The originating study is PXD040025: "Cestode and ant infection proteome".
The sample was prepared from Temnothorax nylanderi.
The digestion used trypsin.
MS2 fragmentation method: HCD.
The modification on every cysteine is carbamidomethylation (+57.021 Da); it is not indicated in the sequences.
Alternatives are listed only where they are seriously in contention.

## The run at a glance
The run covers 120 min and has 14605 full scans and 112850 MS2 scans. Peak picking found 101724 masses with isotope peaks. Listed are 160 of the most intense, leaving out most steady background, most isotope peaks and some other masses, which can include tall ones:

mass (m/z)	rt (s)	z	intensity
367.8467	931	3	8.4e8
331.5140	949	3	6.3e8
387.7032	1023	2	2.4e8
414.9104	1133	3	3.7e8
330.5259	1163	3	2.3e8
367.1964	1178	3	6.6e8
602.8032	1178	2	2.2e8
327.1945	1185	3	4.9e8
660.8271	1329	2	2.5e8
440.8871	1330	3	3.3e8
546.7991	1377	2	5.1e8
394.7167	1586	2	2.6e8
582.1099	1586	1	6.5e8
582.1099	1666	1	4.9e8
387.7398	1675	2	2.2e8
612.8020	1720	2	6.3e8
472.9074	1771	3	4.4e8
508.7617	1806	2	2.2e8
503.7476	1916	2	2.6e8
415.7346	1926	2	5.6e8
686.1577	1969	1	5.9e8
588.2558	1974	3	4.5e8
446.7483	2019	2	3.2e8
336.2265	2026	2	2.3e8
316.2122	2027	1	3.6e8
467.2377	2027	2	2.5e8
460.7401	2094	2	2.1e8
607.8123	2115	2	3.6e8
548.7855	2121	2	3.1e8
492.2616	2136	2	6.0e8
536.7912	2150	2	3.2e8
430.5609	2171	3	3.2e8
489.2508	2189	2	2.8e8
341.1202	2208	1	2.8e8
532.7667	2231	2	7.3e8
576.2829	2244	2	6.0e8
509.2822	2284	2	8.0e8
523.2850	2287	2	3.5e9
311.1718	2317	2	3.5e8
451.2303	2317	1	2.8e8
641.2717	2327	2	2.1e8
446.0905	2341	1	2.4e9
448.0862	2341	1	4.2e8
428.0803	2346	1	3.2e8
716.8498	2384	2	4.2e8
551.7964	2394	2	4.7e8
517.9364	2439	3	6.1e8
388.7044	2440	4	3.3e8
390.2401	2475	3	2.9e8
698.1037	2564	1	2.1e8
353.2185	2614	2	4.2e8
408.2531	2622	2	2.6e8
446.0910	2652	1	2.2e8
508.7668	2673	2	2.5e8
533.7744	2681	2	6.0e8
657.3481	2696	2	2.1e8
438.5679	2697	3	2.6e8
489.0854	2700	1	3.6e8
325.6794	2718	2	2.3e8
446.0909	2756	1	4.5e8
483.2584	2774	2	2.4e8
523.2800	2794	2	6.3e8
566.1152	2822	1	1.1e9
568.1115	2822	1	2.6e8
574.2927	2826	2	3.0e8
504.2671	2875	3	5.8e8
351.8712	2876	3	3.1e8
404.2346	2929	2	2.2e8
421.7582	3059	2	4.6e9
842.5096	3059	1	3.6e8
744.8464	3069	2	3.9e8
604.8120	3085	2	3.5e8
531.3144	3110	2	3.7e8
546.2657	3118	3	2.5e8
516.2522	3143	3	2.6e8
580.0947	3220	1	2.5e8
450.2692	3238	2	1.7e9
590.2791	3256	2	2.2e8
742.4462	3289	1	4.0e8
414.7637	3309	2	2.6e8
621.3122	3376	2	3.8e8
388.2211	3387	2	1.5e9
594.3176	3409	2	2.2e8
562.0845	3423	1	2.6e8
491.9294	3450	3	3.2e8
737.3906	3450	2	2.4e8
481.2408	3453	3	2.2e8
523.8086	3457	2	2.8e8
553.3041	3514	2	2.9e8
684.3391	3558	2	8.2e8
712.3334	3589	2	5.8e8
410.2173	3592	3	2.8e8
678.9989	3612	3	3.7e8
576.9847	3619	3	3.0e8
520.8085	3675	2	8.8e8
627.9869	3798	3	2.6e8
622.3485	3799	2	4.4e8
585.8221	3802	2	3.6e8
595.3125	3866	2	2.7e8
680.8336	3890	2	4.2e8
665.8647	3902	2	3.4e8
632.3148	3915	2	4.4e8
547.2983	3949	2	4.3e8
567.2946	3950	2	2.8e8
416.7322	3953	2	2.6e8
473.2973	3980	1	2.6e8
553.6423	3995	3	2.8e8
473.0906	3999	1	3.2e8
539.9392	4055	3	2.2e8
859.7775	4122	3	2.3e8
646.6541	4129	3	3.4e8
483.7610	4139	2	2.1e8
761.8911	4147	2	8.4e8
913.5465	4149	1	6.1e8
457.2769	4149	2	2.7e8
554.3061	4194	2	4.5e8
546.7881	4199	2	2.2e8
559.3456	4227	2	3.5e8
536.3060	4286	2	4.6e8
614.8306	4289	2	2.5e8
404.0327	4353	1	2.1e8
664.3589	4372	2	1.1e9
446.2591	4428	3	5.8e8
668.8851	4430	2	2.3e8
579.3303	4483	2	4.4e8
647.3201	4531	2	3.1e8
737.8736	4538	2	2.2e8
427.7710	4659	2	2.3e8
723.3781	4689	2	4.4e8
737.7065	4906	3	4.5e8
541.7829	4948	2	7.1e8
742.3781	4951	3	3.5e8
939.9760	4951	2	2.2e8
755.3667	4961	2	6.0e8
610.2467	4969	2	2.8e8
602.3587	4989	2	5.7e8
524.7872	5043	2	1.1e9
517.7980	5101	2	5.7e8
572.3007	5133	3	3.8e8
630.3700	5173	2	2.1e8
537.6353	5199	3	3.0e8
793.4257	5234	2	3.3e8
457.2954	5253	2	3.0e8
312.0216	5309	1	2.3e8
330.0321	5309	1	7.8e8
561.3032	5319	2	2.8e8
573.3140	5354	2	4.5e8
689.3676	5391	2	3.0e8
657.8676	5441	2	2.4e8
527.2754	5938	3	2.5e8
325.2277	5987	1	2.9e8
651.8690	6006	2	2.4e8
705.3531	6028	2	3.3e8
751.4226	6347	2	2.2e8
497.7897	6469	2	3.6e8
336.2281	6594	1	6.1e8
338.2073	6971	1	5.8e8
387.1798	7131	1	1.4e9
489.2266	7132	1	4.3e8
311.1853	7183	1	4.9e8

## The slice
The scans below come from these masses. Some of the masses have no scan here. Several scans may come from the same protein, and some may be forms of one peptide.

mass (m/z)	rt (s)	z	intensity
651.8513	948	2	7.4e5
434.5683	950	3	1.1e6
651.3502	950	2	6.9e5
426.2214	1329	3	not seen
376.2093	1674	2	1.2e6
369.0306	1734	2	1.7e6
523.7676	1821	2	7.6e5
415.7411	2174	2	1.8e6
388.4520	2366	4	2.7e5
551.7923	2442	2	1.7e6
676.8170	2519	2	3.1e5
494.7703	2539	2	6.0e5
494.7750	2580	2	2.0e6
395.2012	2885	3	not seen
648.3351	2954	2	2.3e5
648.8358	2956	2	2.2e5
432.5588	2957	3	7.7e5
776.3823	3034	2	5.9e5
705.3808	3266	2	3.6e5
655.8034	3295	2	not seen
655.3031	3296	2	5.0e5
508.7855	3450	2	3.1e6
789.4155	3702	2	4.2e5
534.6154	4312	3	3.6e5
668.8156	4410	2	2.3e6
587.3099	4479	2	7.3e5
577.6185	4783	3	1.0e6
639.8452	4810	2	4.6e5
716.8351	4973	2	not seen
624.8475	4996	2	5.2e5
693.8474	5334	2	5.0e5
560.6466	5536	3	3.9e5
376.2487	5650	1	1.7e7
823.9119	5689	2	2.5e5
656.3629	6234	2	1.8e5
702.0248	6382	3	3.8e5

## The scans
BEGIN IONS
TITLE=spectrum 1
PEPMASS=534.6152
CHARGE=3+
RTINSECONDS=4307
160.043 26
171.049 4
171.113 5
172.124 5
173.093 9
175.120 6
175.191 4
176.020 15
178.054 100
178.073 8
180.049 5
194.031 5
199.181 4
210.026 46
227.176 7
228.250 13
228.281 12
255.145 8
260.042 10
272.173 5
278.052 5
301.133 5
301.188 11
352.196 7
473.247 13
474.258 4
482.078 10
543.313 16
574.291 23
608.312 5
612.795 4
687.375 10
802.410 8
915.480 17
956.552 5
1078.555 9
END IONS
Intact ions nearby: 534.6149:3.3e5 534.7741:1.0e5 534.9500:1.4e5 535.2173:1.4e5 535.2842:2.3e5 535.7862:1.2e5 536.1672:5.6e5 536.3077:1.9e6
Potential peptides: {"TALTHYLDITSNPR": "very strong, 99%"}
Protein: NADPH--cytochrome P450 reductase (LOC112453085, A0A6J1PJ44, Temnothorax curvispinosus)
Interpreted peaks:
173.093  b2
175.120  y1
255.145  y2-NH3
272.173  y2
352.196  int. LTH
473.247  y4
574.291  y5
608.312  y10^2+
687.375  y6
802.410  y7
915.480  y8
1078.555  y9

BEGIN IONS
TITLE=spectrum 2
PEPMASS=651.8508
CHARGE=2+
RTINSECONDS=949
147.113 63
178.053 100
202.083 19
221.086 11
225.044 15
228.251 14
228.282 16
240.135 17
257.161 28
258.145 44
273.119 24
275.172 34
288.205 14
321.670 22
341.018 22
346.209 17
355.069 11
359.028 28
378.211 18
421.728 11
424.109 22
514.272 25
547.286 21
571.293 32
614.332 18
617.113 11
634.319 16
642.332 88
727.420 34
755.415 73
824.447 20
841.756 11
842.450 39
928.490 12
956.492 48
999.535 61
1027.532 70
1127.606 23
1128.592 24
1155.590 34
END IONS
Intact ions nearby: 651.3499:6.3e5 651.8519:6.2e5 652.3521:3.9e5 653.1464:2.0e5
Potential peptides: {"RANTQAISNAQK as its M+1 isotope": "very strong, 99%"}
Protein: long-chain-fatty-acid--CoA ligase (DBV15_09579, A0A4S2KEZ9, Temnothorax longispinosus)
Interpreted peaks:
147.113  y1
202.083  int. SN
257.161  y2-H2O
258.145  y2-NH3
273.119  int. SNA
275.172  y2
321.670  b6^2+
346.209  y3
378.211  b7^2+
421.728  b8^2+
514.272  b10^2+
547.286  y5
571.293  b5
642.332  b6
727.420  a7
755.415  b7
824.447  b8-H2O
842.450  b8
956.492  b9
999.535  a10
1027.532  b10
1155.590  b11

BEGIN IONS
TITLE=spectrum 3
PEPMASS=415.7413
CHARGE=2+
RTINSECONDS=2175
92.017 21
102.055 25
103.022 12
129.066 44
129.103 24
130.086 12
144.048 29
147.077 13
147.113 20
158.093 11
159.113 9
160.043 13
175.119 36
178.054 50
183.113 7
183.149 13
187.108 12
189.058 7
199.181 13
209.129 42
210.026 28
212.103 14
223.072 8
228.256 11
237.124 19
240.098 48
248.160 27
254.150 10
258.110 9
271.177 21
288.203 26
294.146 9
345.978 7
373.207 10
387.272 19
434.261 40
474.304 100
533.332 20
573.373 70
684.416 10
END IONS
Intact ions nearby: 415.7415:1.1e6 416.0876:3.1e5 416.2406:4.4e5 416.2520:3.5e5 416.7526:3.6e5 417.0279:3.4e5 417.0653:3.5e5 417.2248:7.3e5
Potential peptides: {"EQVSVIR": "very strong, 99%"}
Protein: Lipid storage droplets surface-binding protein 1 (DBV15_07562, A0A4V3SBG8, Temnothorax longispinosus)
Interpreted peaks:
102.055  a1
158.093  y1-NH3
159.113  int. VS-CO
175.119  y1
187.108  int. VS
240.098  b2-H2O
258.110  b2
271.177  y2-NH3
288.203  y2
387.272  y3
474.304  y4
573.373  y5

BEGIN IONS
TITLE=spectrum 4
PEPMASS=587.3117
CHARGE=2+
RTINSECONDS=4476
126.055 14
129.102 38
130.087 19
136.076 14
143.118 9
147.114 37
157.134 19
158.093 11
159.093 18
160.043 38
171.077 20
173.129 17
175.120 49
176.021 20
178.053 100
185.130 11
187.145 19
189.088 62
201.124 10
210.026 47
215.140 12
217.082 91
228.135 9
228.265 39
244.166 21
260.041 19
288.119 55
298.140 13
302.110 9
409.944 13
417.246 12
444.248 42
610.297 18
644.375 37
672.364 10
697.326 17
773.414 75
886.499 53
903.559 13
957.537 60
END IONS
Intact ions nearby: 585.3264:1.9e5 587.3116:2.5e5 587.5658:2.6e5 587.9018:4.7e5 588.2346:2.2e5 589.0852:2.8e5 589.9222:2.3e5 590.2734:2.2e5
Potential peptides: {"SEALENLIER": "very strong, 99%"}
Protein: Eukaryotic translation initiation factor 3 subunit E (LOC112457176, A0A6J1Q2I7, Temnothorax curvispinosus)
Interpreted peaks:
157.134  int. AL-CO
158.093  y1-NH3
175.120  y1
185.130  int. AL
189.088  a2
217.082  b2
228.135  int. NL
288.119  b3
417.246  y3
644.375  y5
773.414  y6
886.499  y7
957.537  y8

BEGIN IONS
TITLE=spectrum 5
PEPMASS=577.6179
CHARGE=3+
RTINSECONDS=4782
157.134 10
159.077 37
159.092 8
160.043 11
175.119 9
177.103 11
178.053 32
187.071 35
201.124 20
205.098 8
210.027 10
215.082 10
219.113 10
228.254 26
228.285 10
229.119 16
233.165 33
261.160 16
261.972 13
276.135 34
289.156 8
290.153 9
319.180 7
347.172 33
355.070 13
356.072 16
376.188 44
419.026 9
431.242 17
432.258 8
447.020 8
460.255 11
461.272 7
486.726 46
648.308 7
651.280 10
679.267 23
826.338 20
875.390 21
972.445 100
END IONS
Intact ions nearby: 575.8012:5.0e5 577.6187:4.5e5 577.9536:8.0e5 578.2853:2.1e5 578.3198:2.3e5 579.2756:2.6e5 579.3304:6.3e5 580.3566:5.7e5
Potential peptides: {"GELGFAAIPGEEEHFK": "strong, 90%"}
Protein: Putative hydroxypyruvate isomerase (LOC112455449, A0A6J1PV85, Temnothorax curvispinosus)
Interpreted peaks:
159.077  a2
187.071  b2
276.135  int. GFA
290.153  int. FAA
347.172  int. GFAA
431.242  y3
486.726  y8^2+
679.267  int. PGEEEH
875.390  y7
972.445  y8

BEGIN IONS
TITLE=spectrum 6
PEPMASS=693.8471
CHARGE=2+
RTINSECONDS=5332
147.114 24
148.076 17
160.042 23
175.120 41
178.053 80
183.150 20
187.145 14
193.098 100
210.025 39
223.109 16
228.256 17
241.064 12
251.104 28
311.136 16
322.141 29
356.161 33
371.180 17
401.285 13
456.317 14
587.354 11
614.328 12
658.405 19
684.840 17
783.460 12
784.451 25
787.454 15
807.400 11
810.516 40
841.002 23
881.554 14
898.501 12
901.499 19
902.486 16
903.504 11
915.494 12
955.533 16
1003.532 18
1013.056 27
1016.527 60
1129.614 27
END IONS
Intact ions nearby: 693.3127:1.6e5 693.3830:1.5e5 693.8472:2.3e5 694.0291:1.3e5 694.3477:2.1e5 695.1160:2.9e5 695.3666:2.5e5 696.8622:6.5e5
Potential peptides: {"CPLDNEAWLIR": "very strong, 99%"}
Protein: Alpha-tocopherol transfer protein-like (LOC112456964, A0A6J1Q1L7, Temnothorax curvispinosus)
Interpreted peaks:
175.120  y1
371.180  b3
401.285  y3
658.405  y5
684.840  precursor-H2O^2+
787.454  y6
901.499  y7
1016.527  y8
1129.614  y9

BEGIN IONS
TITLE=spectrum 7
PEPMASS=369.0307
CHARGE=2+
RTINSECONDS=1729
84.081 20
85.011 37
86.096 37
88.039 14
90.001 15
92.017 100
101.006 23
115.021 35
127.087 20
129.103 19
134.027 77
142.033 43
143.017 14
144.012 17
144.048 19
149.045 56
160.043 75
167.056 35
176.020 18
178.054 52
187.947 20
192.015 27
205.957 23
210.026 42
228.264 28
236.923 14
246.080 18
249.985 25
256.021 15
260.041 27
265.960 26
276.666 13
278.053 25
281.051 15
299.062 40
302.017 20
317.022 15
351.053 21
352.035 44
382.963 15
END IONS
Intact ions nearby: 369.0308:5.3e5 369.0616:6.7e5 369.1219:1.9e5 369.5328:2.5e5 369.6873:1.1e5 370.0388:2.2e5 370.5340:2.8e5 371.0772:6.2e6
Potential peptides: no peptide assigned

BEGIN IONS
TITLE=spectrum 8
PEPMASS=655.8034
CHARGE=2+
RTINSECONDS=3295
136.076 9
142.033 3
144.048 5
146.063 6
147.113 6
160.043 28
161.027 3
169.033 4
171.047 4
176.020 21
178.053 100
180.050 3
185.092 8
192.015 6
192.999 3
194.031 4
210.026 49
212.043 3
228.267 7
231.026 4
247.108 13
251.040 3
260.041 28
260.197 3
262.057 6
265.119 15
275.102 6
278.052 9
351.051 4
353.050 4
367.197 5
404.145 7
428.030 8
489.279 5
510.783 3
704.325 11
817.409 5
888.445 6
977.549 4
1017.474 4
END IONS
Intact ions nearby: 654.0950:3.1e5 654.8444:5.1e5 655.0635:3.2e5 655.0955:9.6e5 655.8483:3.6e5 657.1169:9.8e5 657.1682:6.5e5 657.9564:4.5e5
Potential peptides: {"EYEAISSYGYK as its M+1 isotope": "strong, 95%"}
Protein: Alpha-tocopherol transfer protein-like (LOC112456964, A0A6J1Q1L7, Temnothorax curvispinosus)
Interpreted peaks:
136.076  Imm-Y
147.113  y1
265.119  a2
275.102  b2-H2O
367.197  y3
404.145  b3-H2O
704.325  y6
817.409  y7
888.445  y8

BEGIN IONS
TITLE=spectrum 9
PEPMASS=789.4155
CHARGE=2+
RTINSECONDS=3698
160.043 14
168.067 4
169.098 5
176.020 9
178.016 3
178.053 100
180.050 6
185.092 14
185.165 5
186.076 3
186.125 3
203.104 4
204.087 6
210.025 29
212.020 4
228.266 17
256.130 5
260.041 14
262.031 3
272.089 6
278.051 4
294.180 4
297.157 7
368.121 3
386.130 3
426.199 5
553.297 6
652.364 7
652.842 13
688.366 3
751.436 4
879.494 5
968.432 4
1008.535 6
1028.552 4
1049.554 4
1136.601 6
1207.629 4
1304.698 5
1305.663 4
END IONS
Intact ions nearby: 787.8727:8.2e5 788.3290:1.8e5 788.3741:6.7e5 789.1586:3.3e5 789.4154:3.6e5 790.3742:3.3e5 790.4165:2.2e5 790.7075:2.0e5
Potential peptides: {"TTAPAQEQVVSATFK": "very strong, 99%"}
Protein: Thioredoxin, mitochondrial-like (LOC112463451, A0A6J1QXN9, Temnothorax curvispinosus)
Interpreted peaks:
185.092  b2-H2O
203.104  b2
256.130  b3-H2O
294.180  y2
297.157  int. PAQ
426.199  int. PAQE
553.297  y5
652.364  y6
652.842  y12^2+
688.366  y13^2+
751.436  y7
879.494  y8
1008.535  y9
1136.601  y10
1207.629  y11
1304.698  y12

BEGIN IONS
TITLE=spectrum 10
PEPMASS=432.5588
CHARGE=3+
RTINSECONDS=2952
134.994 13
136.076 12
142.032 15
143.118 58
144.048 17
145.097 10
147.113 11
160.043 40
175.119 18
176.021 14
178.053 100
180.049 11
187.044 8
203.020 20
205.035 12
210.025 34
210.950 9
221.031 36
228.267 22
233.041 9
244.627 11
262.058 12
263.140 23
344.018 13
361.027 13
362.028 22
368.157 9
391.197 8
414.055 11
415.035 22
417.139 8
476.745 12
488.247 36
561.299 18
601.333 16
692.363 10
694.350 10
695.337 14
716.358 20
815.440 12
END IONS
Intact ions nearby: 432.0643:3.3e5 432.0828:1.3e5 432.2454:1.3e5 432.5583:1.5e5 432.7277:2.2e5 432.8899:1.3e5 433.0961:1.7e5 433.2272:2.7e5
Potential peptides: {"LTEHVDLPTDR": "very strong, 99%"}
Protein: NADPH--cytochrome P450 reductase (LOC112453085, A0A6J1PJ44, Temnothorax curvispinosus)
Interpreted peaks:
175.119  y1
244.627  y4^2+
391.197  y3
476.745  y8^2+
488.247  y4
601.333  y5
695.337  b6
716.358  y6

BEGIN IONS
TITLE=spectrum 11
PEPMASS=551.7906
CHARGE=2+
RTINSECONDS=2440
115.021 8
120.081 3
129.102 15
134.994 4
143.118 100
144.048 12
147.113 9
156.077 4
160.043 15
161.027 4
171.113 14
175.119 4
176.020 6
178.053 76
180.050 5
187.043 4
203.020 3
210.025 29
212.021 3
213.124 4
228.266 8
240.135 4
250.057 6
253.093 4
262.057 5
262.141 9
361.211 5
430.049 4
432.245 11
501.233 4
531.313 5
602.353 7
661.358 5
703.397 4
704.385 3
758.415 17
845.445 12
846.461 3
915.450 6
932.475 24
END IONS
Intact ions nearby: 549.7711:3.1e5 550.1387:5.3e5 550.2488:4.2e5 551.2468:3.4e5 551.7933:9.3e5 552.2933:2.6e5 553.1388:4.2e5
Potential peptides: {"GIDNTAVAVDK": "very strong, 99%"}
Protein: Lipid storage droplets surface-binding protein 1 (DBV15_07562, A0A4V3SBG8, Temnothorax longispinosus)
Interpreted peaks:
129.102  y1-H2O
143.118  a2
147.113  y1
171.113  b2
262.141  y2
361.211  y3
432.245  y4
501.233  b5
531.313  y5
602.353  y6
703.397  y7
915.450  y9-NH3
932.475  y9

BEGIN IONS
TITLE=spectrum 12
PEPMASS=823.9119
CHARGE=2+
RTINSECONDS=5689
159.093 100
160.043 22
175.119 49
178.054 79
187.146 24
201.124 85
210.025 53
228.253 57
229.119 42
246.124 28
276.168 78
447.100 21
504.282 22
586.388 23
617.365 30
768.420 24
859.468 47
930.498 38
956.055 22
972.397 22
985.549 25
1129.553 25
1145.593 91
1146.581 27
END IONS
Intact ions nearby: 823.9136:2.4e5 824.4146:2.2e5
Potential peptides: {"DISWNTANQILDTR": "very strong, 99%"}
Protein: Lipid storage droplets surface-binding protein 1 (DBV15_07562, A0A4V3SBG8, Temnothorax longispinosus)
Interpreted peaks:
159.093  Imm-W
175.119  y1
201.124  a2
229.119  b2
276.168  y2
504.282  y4
617.365  y5
859.468  y7
930.498  y8
1145.593  y10

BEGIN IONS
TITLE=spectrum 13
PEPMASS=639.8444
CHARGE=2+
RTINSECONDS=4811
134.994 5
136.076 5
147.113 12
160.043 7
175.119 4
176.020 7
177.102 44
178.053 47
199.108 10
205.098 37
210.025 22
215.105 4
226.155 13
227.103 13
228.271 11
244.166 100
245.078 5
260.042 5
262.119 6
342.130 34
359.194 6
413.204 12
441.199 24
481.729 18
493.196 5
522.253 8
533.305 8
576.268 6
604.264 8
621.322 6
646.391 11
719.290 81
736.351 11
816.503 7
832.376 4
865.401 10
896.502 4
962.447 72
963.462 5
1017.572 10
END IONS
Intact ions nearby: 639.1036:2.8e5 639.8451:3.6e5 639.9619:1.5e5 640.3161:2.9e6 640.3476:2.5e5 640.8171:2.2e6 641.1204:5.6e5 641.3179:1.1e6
Potential peptides: {"FNSNGILSITGR": "strong, 90%"}
Protein: long-chain-fatty-acid--CoA ligase (DBV15_09579, A0A4S2KEZ9, Temnothorax longispinosus)
Interpreted peaks:
175.119  y1
262.119  b2
533.305  y5
646.391  y6
816.503  y8
1017.572  y10

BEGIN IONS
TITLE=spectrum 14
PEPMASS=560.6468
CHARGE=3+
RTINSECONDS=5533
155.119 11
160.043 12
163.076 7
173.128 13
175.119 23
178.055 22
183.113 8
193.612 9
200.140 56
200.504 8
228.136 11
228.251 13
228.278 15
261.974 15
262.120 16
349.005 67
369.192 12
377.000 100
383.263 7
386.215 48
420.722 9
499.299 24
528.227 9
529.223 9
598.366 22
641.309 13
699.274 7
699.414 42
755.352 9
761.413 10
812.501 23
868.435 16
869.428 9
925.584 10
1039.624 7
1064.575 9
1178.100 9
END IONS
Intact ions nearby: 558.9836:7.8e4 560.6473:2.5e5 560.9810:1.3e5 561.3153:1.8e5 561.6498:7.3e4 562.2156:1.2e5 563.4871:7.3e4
Potential peptides: {"NIFEHNILTVLPNR": "very strong, 99%"}
Protein: Alpha-tocopherol transfer protein-like (LOC112456964, A0A6J1Q1L7, Temnothorax curvispinosus)
Interpreted peaks:
175.119  y1
193.612  y3^2+
200.140  a2
228.136  b2
369.192  y3-NH3
386.215  y3
499.299  y4
598.366  y5
641.309  b5
699.414  y6
755.352  b6
812.501  y7
868.435  b7
925.584  y8
1039.624  y9

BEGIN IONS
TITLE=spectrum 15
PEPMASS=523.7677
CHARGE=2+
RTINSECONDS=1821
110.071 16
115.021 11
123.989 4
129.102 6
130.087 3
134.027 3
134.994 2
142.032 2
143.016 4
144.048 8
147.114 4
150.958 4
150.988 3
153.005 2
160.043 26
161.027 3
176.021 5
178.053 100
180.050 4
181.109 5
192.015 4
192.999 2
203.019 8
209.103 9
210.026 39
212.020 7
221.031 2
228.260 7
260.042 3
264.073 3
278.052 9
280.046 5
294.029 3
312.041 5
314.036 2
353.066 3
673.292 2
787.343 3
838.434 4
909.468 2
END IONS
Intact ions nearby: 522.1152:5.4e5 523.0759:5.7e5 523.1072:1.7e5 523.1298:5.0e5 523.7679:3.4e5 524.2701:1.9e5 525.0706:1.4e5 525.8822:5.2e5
Potential peptides: {"HASVYDNLK": "moderate, 80%"}
Protein: Alpha-tocopherol transfer protein-like (LOC112456964, A0A6J1Q1L7, Temnothorax curvispinosus), if the peptide is right
Interpreted peaks:
110.071  Imm-H
129.102  y1-H2O
130.087  y1-NH3
147.114  y1
181.109  a2
209.103  b2
673.292  b6
787.343  b7
838.434  y7
909.468  y8

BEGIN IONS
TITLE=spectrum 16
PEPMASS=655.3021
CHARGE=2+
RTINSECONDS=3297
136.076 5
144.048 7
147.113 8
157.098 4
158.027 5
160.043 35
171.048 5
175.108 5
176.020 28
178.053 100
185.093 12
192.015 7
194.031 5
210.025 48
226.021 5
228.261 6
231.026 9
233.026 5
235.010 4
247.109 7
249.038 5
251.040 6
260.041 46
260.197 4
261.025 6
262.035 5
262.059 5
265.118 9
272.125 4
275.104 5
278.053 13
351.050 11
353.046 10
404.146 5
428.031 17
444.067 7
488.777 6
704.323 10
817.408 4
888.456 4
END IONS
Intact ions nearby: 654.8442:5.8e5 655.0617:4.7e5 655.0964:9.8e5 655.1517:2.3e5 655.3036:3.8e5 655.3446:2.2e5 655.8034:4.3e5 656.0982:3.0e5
Potential peptides: {"EYEAISSYGYK": "strong, 90%"}
Protein: Alpha-tocopherol transfer protein-like (LOC112456964, A0A6J1Q1L7, Temnothorax curvispinosus)
Interpreted peaks:
136.076  Imm-Y
147.113  y1
265.118  a2
275.104  b2-H2O
404.146  b3-H2O
704.323  y6
817.408  y7
888.456  y8

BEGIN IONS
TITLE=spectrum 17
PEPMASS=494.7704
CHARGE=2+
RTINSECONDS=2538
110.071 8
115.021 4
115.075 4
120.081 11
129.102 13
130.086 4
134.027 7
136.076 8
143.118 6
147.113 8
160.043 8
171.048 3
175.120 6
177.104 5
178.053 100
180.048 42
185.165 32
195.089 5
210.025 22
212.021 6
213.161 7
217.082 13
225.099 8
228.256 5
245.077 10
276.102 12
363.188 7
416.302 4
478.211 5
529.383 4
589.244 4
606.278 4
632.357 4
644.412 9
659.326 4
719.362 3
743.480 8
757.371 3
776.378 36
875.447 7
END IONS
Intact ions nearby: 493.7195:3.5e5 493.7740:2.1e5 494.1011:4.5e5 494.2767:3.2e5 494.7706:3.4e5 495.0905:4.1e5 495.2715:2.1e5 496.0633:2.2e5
Potential peptides: {"IVGLQDTDK": "very strong, 99%"}
Protein: Thioredoxin, mitochondrial-like (LOC112463451, A0A6J1QXN9, Temnothorax curvispinosus)
Interpreted peaks:
129.102  y1-H2O
130.086  y1-NH3
147.113  y1
185.165  a2
213.161  b2
363.188  y3
478.211  y4
589.244  y5-NH3
606.278  y5
719.362  y6
776.378  y7
875.447  y8

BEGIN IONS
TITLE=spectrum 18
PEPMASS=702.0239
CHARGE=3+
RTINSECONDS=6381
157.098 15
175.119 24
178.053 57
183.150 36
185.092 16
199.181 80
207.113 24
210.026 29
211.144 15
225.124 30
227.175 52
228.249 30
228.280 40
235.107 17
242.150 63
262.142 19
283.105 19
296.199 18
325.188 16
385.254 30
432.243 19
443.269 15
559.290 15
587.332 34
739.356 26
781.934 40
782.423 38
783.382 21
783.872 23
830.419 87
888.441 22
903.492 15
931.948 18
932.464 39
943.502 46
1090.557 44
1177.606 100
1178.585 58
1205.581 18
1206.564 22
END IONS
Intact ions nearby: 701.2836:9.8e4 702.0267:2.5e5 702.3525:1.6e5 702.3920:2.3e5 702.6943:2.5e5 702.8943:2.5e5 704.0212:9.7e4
Potential peptides: {"LQSPINFVDHTLCFGLDK": "strong, 90%"}
Protein: Lipid storage droplets surface-binding protein 1 (DBV15_07562, A0A4V3SBG8, Temnothorax longispinosus)
Interpreted peaks:
225.124  b2-NH3
242.150  b2
262.142  y2
325.188  int. PIN
432.243  y4
739.356  y6
782.423  b7-H2O
783.382  y13^2+
888.441  y15^2+
931.948  y16^2+
1090.557  y9
1205.581  y10

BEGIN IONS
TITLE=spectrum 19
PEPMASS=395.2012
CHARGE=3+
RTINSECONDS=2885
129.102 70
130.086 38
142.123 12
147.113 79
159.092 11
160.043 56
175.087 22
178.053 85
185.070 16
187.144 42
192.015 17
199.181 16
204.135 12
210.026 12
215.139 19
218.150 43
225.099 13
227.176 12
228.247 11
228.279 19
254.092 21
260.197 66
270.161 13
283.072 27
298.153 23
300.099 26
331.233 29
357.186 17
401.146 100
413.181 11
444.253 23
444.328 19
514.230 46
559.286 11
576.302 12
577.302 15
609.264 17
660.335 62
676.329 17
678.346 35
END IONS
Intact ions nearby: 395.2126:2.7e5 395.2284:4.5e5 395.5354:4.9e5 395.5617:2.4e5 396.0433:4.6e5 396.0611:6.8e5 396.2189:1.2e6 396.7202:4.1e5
Potential peptides: {"NGWLHSGDLGK": "moderate, 75%"}
Protein: long-chain-fatty-acid--CoA ligase (DBV15_09579, A0A4S2KEZ9, Temnothorax longispinosus), if the peptide is right
Interpreted peaks:
129.102  y1-H2O
130.086  y1-NH3
147.113  y1
159.092  Imm-W
204.135  y2
357.186  y7^2+
576.302  y6

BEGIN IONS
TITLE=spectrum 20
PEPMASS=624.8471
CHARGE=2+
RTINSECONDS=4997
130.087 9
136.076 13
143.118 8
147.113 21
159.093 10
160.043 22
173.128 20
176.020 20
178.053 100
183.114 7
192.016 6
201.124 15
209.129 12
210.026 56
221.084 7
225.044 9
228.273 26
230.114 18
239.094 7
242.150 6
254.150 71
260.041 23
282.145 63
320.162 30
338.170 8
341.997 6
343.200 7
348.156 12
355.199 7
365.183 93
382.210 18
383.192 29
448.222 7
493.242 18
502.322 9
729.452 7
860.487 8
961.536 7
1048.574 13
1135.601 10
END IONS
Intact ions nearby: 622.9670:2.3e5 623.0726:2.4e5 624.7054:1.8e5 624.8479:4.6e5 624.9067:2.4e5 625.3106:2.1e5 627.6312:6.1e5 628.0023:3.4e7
Potential peptides: {"LSSTMNLLLEK": "strong, 90%"}
Protein: Lipid storage droplets surface-binding protein 1 (DBV15_07562, A0A4V3SBG8, Temnothorax longispinosus)
Interpreted peaks:
130.087  y1-NH3
147.113  y1
173.128  a2
183.114  b2-H2O
201.124  b2
502.322  y4
729.452  y6
860.487  y7
961.536  y8
1048.574  y9
1135.601  y10

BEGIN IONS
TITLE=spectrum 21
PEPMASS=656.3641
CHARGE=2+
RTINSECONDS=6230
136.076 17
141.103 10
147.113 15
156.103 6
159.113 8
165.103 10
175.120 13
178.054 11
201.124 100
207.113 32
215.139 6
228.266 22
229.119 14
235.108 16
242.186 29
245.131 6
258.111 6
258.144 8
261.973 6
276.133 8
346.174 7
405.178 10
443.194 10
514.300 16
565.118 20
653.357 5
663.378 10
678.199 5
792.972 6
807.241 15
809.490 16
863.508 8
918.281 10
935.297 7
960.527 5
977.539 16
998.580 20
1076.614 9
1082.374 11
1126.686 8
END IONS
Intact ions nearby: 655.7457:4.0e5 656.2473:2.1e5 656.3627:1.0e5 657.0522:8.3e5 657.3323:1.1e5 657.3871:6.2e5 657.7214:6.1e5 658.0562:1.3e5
Potential peptides: {"AYVNSLVEFLR as its M+1 isotope": "very strong, 99%"}
Protein: Lipid storage droplets surface-binding protein 1 (DBV15_07562, A0A4V3SBG8, Temnothorax longispinosus)
Interpreted peaks:
136.076  Imm-Y
175.120  y1
207.113  a2
235.108  b2
663.378  y5
863.508  y7
960.527  y8-NH3
977.539  y8
1076.614  y9

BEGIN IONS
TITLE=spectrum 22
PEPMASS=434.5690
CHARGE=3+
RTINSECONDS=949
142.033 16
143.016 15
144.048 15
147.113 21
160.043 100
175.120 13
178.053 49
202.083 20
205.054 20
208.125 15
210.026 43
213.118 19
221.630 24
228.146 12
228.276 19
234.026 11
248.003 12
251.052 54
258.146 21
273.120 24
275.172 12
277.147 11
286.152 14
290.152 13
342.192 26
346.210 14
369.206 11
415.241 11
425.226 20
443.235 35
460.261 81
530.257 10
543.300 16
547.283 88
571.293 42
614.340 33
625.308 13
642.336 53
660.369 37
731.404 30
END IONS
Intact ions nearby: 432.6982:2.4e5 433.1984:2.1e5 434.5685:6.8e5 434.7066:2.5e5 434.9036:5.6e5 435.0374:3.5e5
Potential peptides: {"RANTQAISNAQK": "very strong, 99%"}
Protein: long-chain-fatty-acid--CoA ligase (DBV15_09579, A0A4S2KEZ9, Temnothorax longispinosus)
Interpreted peaks:
147.113  y1
202.083  int. SN
213.118  b4-H2O^2+
228.146  b2
258.146  y2-NH3
273.120  int. SNA
275.172  y2
277.147  b5-H2O^2+
286.152  b5^2+
342.192  b3
346.210  y3
369.206  b7-H2O^2+
415.241  a4
425.226  b4-H2O
443.235  b4
530.257  y5-NH3
543.300  a5
547.283  y5
571.293  b5
614.340  a6
625.308  b6-NH3
642.336  b6
660.369  y6
731.404  y7

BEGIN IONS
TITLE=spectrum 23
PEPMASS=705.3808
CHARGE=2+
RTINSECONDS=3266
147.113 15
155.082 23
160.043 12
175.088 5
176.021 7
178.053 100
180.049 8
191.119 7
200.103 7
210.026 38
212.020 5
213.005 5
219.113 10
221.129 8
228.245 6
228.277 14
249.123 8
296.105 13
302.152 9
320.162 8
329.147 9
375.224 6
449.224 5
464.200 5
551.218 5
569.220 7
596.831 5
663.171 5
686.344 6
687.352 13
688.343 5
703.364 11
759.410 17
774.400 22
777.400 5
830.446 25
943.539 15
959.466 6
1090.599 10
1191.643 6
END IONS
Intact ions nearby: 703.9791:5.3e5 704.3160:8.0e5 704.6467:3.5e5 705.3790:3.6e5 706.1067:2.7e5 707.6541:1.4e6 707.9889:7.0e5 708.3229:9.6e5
Potential peptides: {"FATFLAGRPSSQK": "very strong, 98%"}
Protein: Lipid storage droplets surface-binding protein 1 (DBV15_07562, A0A4V3SBG8, Temnothorax longispinosus)
Interpreted peaks:
147.113  y1
191.119  a2
219.113  b2
302.152  b3-H2O
320.162  b3
449.224  b4-H2O
759.410  y7
830.446  y8
943.539  y9
1090.599  y10
1191.643  y11

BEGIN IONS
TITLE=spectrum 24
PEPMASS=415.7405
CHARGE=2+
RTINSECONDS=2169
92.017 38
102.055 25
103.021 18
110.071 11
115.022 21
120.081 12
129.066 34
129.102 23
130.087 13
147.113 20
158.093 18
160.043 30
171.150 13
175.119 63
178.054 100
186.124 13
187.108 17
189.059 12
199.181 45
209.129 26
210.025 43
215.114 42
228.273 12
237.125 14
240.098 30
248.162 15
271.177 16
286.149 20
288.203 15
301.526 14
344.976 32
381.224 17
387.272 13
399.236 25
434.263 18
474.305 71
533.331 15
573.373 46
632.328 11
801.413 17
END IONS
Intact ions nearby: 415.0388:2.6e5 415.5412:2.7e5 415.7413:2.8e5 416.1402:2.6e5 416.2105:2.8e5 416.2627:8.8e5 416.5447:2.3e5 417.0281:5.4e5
Same precursor as scan 3 and at about the same time. Recurring here: that scan's y1, y2, y3, y4 and y5.
Potential peptides: {"EQVSVIR": "very strong, 98%"}
Protein: Lipid storage droplets surface-binding protein 1 (DBV15_07562, A0A4V3SBG8, Temnothorax longispinosus)
Interpreted peaks:
102.055  a1
158.093  y1-NH3
175.119  y1
240.098  b2-H2O
271.177  y2-NH3
288.203  y2
387.272  y3
474.305  y4
573.373  y5

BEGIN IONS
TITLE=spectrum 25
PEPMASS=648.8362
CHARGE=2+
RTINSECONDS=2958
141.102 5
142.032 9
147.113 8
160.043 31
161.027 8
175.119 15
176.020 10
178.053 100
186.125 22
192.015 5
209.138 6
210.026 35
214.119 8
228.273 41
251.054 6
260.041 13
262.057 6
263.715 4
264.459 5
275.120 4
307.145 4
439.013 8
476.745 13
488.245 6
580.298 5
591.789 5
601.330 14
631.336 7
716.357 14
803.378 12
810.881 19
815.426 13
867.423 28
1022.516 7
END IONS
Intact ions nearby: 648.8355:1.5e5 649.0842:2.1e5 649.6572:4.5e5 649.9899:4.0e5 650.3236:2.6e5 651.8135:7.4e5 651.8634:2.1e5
Potential peptides: {"LTEHVDLPTDR as its M+1 isotope": "very strong, 99%"}
Protein: NADPH--cytochrome P450 reductase (LOC112453085, A0A6J1PJ44, Temnothorax curvispinosus)
Interpreted peaks:
175.119  y1
476.745  y8^2+
488.245  y4
591.789  y10^2+
601.330  y5
716.357  y6
815.426  y7

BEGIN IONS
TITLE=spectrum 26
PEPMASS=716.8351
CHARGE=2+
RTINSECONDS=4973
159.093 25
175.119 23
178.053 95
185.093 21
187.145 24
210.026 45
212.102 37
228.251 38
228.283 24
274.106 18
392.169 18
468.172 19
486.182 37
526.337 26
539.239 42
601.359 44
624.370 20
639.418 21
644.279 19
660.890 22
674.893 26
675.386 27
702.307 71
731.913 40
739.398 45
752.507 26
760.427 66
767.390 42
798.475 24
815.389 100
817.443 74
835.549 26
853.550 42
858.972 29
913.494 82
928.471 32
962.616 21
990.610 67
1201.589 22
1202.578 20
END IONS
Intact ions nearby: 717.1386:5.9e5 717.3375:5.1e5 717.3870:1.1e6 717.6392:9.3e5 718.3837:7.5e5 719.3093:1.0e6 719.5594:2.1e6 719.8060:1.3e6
Potential peptides: {"ETGDTILYFGCR as its M+1 isotope": "very strong, 99%"}
Protein: NADPH--cytochrome P450 reductase (LOC112453085, A0A6J1PJ44, Temnothorax curvispinosus)
Interpreted peaks:
175.119  y1
274.106  int. TGD
392.169  y3
486.182  b5-H2O
539.239  y4
702.307  y5
815.389  y6
928.471  y7
1201.589  y10

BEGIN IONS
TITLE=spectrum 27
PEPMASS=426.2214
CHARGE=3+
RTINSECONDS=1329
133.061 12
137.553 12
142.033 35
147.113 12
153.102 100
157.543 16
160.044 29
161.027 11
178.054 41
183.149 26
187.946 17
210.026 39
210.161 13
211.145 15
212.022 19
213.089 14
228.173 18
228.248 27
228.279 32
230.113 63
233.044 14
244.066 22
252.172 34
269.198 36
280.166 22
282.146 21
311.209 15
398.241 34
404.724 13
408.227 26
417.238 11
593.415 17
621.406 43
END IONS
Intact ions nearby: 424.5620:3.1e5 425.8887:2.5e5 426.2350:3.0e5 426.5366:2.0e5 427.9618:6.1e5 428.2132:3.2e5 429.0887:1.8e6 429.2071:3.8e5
Potential peptides: not identified

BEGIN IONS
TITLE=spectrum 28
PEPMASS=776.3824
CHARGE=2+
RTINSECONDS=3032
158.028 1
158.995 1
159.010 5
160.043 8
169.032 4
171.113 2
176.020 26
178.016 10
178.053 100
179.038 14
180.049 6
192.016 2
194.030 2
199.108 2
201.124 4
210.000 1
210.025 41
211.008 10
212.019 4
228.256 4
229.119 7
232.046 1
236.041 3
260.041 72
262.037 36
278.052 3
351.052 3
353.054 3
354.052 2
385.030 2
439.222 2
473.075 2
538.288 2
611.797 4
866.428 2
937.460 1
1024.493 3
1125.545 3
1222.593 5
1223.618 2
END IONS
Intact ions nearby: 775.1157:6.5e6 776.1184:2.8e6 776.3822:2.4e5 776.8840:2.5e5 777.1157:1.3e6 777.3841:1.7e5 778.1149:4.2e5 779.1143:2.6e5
Potential peptides: {"VETPTSANDVVYEK": "strong, 90%"}
Protein: Putative hydroxypyruvate isomerase (LOC112455449, A0A6J1PV85, Temnothorax curvispinosus)
Interpreted peaks:
201.124  a2
229.119  b2
439.222  y3
538.288  y4
611.797  y11^2+
866.428  y7
937.460  y8
1024.493  y9
1125.545  y10
1222.593  y11

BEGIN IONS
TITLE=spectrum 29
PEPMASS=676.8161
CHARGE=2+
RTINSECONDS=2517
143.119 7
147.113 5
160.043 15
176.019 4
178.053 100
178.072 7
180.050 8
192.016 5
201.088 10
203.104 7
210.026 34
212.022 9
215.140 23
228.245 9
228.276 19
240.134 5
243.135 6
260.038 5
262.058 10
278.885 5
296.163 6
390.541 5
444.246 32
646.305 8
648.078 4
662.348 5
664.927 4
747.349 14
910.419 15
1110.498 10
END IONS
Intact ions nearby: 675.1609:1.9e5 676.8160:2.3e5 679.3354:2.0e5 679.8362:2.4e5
Potential peptides: {"ELAEYTSDPAEK": "very strong, 99%"}
Protein: NADPH--cytochrome P450 reductase (LOC112453085, A0A6J1PJ44, Temnothorax curvispinosus)
Interpreted peaks:
147.113  y1
215.140  a2
243.135  b2
296.163  b3-H2O
444.246  y4
646.305  y6
747.349  y7
910.419  y8
1110.498  y10

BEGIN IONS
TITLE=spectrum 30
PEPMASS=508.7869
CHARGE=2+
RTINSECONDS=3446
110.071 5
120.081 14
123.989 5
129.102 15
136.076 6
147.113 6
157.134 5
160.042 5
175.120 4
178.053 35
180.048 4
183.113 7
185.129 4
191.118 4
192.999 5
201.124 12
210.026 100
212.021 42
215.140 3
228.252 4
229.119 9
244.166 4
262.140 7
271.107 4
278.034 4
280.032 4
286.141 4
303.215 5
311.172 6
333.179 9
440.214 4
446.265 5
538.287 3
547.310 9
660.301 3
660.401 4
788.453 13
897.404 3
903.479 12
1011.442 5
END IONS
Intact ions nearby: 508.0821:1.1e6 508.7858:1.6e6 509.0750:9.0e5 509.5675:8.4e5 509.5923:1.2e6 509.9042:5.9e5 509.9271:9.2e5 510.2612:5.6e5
Potential peptides: {"LDGALTIADK": "very strong, 99%"}
Protein: Lipid storage droplets surface-binding protein 1 (DBV15_07562, A0A4V3SBG8, Temnothorax longispinosus)
Interpreted peaks:
129.102  y1-H2O
147.113  y1
201.124  a2
229.119  b2
262.140  y2
286.141  b3
333.179  y3
446.265  y4
547.310  y5
660.401  y6
788.453  y8
903.479  y9

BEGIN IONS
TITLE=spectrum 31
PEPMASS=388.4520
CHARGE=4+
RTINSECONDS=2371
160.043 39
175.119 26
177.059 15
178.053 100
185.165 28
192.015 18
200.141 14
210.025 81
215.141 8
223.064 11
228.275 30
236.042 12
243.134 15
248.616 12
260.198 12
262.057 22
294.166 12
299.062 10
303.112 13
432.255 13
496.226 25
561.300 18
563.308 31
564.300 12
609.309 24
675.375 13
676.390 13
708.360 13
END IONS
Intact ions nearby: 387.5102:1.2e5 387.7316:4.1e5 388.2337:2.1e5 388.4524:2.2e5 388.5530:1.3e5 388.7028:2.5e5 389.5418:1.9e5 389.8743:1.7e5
Potential peptides: {"RHSDLPHFESVAR": "very strong, 99%"}
Protein: Lipid storage droplets surface-binding protein 1 (DBV15_07562, A0A4V3SBG8, Temnothorax longispinosus)
Interpreted peaks:
175.119  y1
248.616  b4^2+
294.166  b2
432.255  y4
496.226  b4
561.300  y5
609.309  b5
708.360  y6

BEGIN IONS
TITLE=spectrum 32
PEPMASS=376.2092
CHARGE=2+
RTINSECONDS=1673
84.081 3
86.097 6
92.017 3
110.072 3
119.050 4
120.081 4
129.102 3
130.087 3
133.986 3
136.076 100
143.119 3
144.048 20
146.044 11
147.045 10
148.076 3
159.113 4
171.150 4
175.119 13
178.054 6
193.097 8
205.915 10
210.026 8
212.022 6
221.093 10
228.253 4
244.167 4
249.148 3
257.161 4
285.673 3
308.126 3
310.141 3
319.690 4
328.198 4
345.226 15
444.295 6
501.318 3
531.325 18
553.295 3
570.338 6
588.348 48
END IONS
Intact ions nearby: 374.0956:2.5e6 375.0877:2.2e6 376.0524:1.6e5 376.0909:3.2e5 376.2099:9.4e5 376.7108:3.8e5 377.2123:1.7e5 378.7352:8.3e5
Potential peptides: {"YGSVAVR": "very strong, 99%"}
Protein: Lipid storage droplets surface-binding protein 1 (DBV15_07562, A0A4V3SBG8, Temnothorax longispinosus)
Interpreted peaks:
136.076  Imm-Y
175.119  y1
193.097  a2
221.093  b2
257.161  y2-NH3
285.673  y6-H2O^2+
308.126  b3
328.198  y3-NH3
345.226  y3
444.295  y4
531.325  y5
570.338  y6-H2O
588.348  y6

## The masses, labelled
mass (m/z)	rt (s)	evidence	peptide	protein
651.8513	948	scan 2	RANTQAISNAQK as its M+1 isotope	long-chain-fatty-acid--CoA ligase (A0A4S2KEZ9)
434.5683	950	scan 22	RANTQAISNAQK	long-chain-fatty-acid--CoA ligase (A0A4S2KEZ9)
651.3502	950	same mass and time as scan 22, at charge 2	RANTQAISNAQK	long-chain-fatty-acid--CoA ligase (A0A4S2KEZ9)
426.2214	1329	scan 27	unassigned	-
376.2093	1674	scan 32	YGSVAVR	Lipid storage droplets surface-binding protein 1 (A0A4V3SBG8)
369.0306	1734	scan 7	unassigned	-
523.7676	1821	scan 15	HASVYDNLK (uncertain)	Alpha-tocopherol transfer protein-like (A0A6J1Q1L7), if the peptide is right
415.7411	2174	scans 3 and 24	EQVSVIR	Lipid storage droplets surface-binding protein 1 (A0A4V3SBG8)
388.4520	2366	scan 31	RHSDLPHFESVAR	Lipid storage droplets surface-binding protein 1 (A0A4V3SBG8)
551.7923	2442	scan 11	GIDNTAVAVDK	Lipid storage droplets surface-binding protein 1 (A0A4V3SBG8)
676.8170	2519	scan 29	ELAEYTSDPAEK	NADPH--cytochrome P450 reductase (A0A6J1PJ44)
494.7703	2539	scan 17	IVGLQDTDK	Thioredoxin, mitochondrial-like (A0A6J1QXN9)
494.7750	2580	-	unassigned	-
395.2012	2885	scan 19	NGWLHSGDLGK (uncertain)	long-chain-fatty-acid--CoA ligase (A0A4S2KEZ9), if the peptide is right
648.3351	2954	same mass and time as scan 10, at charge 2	LTEHVDLPTDR	NADPH--cytochrome P450 reductase (A0A6J1PJ44)
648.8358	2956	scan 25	LTEHVDLPTDR as its M+1 isotope	NADPH--cytochrome P450 reductase (A0A6J1PJ44)
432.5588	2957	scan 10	LTEHVDLPTDR	NADPH--cytochrome P450 reductase (A0A6J1PJ44)
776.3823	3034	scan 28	VETPTSANDVVYEK	Putative hydroxypyruvate isomerase (A0A6J1PV85)
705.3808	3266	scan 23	FATFLAGRPSSQK	Lipid storage droplets surface-binding protein 1 (A0A4V3SBG8)
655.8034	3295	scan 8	EYEAISSYGYK as its M+1 isotope	Alpha-tocopherol transfer protein-like (A0A6J1Q1L7)
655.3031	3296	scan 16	EYEAISSYGYK	Alpha-tocopherol transfer protein-like (A0A6J1Q1L7)
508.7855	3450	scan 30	LDGALTIADK	Lipid storage droplets surface-binding protein 1 (A0A4V3SBG8)
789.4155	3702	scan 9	TTAPAQEQVVSATFK	Thioredoxin, mitochondrial-like (A0A6J1QXN9)
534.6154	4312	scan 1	TALTHYLDITSNPR	NADPH--cytochrome P450 reductase (A0A6J1PJ44)
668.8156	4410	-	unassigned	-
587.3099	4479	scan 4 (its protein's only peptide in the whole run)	SEALENLIER	Eukaryotic translation initiation factor 3 subunit E (A0A6J1Q2I7) (rests on one peptide)
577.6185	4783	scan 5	GELGFAAIPGEEEHFK	Putative hydroxypyruvate isomerase (A0A6J1PV85)
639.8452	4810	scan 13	FNSNGILSITGR	long-chain-fatty-acid--CoA ligase (A0A4S2KEZ9)
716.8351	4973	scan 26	ETGDTILYFGCR as its M+1 isotope	NADPH--cytochrome P450 reductase (A0A6J1PJ44)
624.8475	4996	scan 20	LSSTMNLLLEK	Lipid storage droplets surface-binding protein 1 (A0A4V3SBG8)
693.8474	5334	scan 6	CPLDNEAWLIR	Alpha-tocopherol transfer protein-like (A0A6J1Q1L7)
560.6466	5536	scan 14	NIFEHNILTVLPNR	Alpha-tocopherol transfer protein-like (A0A6J1Q1L7)
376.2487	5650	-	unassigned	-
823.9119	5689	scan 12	DISWNTANQILDTR	Lipid storage droplets surface-binding protein 1 (A0A4V3SBG8)
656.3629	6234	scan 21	AYVNSLVEFLR as its M+1 isotope	Lipid storage droplets surface-binding protein 1 (A0A4V3SBG8)
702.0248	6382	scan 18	LQSPINFVDHTLCFGLDK	Lipid storage droplets surface-binding protein 1 (A0A4V3SBG8)

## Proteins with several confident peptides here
- Scans 1, 10, 25, 26 and 29: 4 peptides of NADPH--cytochrome P450 reductase (LOC112453085, A0A6J1PJ44, Temnothorax curvispinosus). These scans cover residues 264-274, 387-400, 406-417 and 571-582 of its 692 residues.
- Scans 2, 13 and 22: 2 peptides of long-chain-fatty-acid--CoA ligase (DBV15_09579, A0A4S2KEZ9, Temnothorax longispinosus). These scans cover residues 493-504 and 606-617 of its 659 residues. Scan 19 may belong here too.
- Scans 3, 11, 12, 18, 20, 21, 23, 24, 30, 31 and 32: 10 peptides of Lipid storage droplets surface-binding protein 1 (DBV15_07562, A0A4V3SBG8, Temnothorax longispinosus). These scans cover residues 75-87, 162-171, 345-351, 357-380, 548-565, 604-635 and 697-707 of its 737 residues.
- Scans 5 and 28: 2 peptides of Putative hydroxypyruvate isomerase (LOC112455449, A0A6J1PV85, Temnothorax curvispinosus). These scans cover residues 71-86 and 111-124 of its 262 residues.
- Scans 6, 8, 14 and 16: 3 peptides of Alpha-tocopherol transfer protein-like (LOC112456964, A0A6J1Q1L7, Temnothorax curvispinosus). These scans cover residues 63-73, 113-126 and 289-299 of its 301 residues. Scan 15 may belong here too.
- Scans 9 and 17: 2 peptides of Thioredoxin, mitochondrial-like (LOC112463451, A0A6J1QXN9, Temnothorax curvispinosus). These scans cover residues 22-36 and 121-129 of its 139 residues.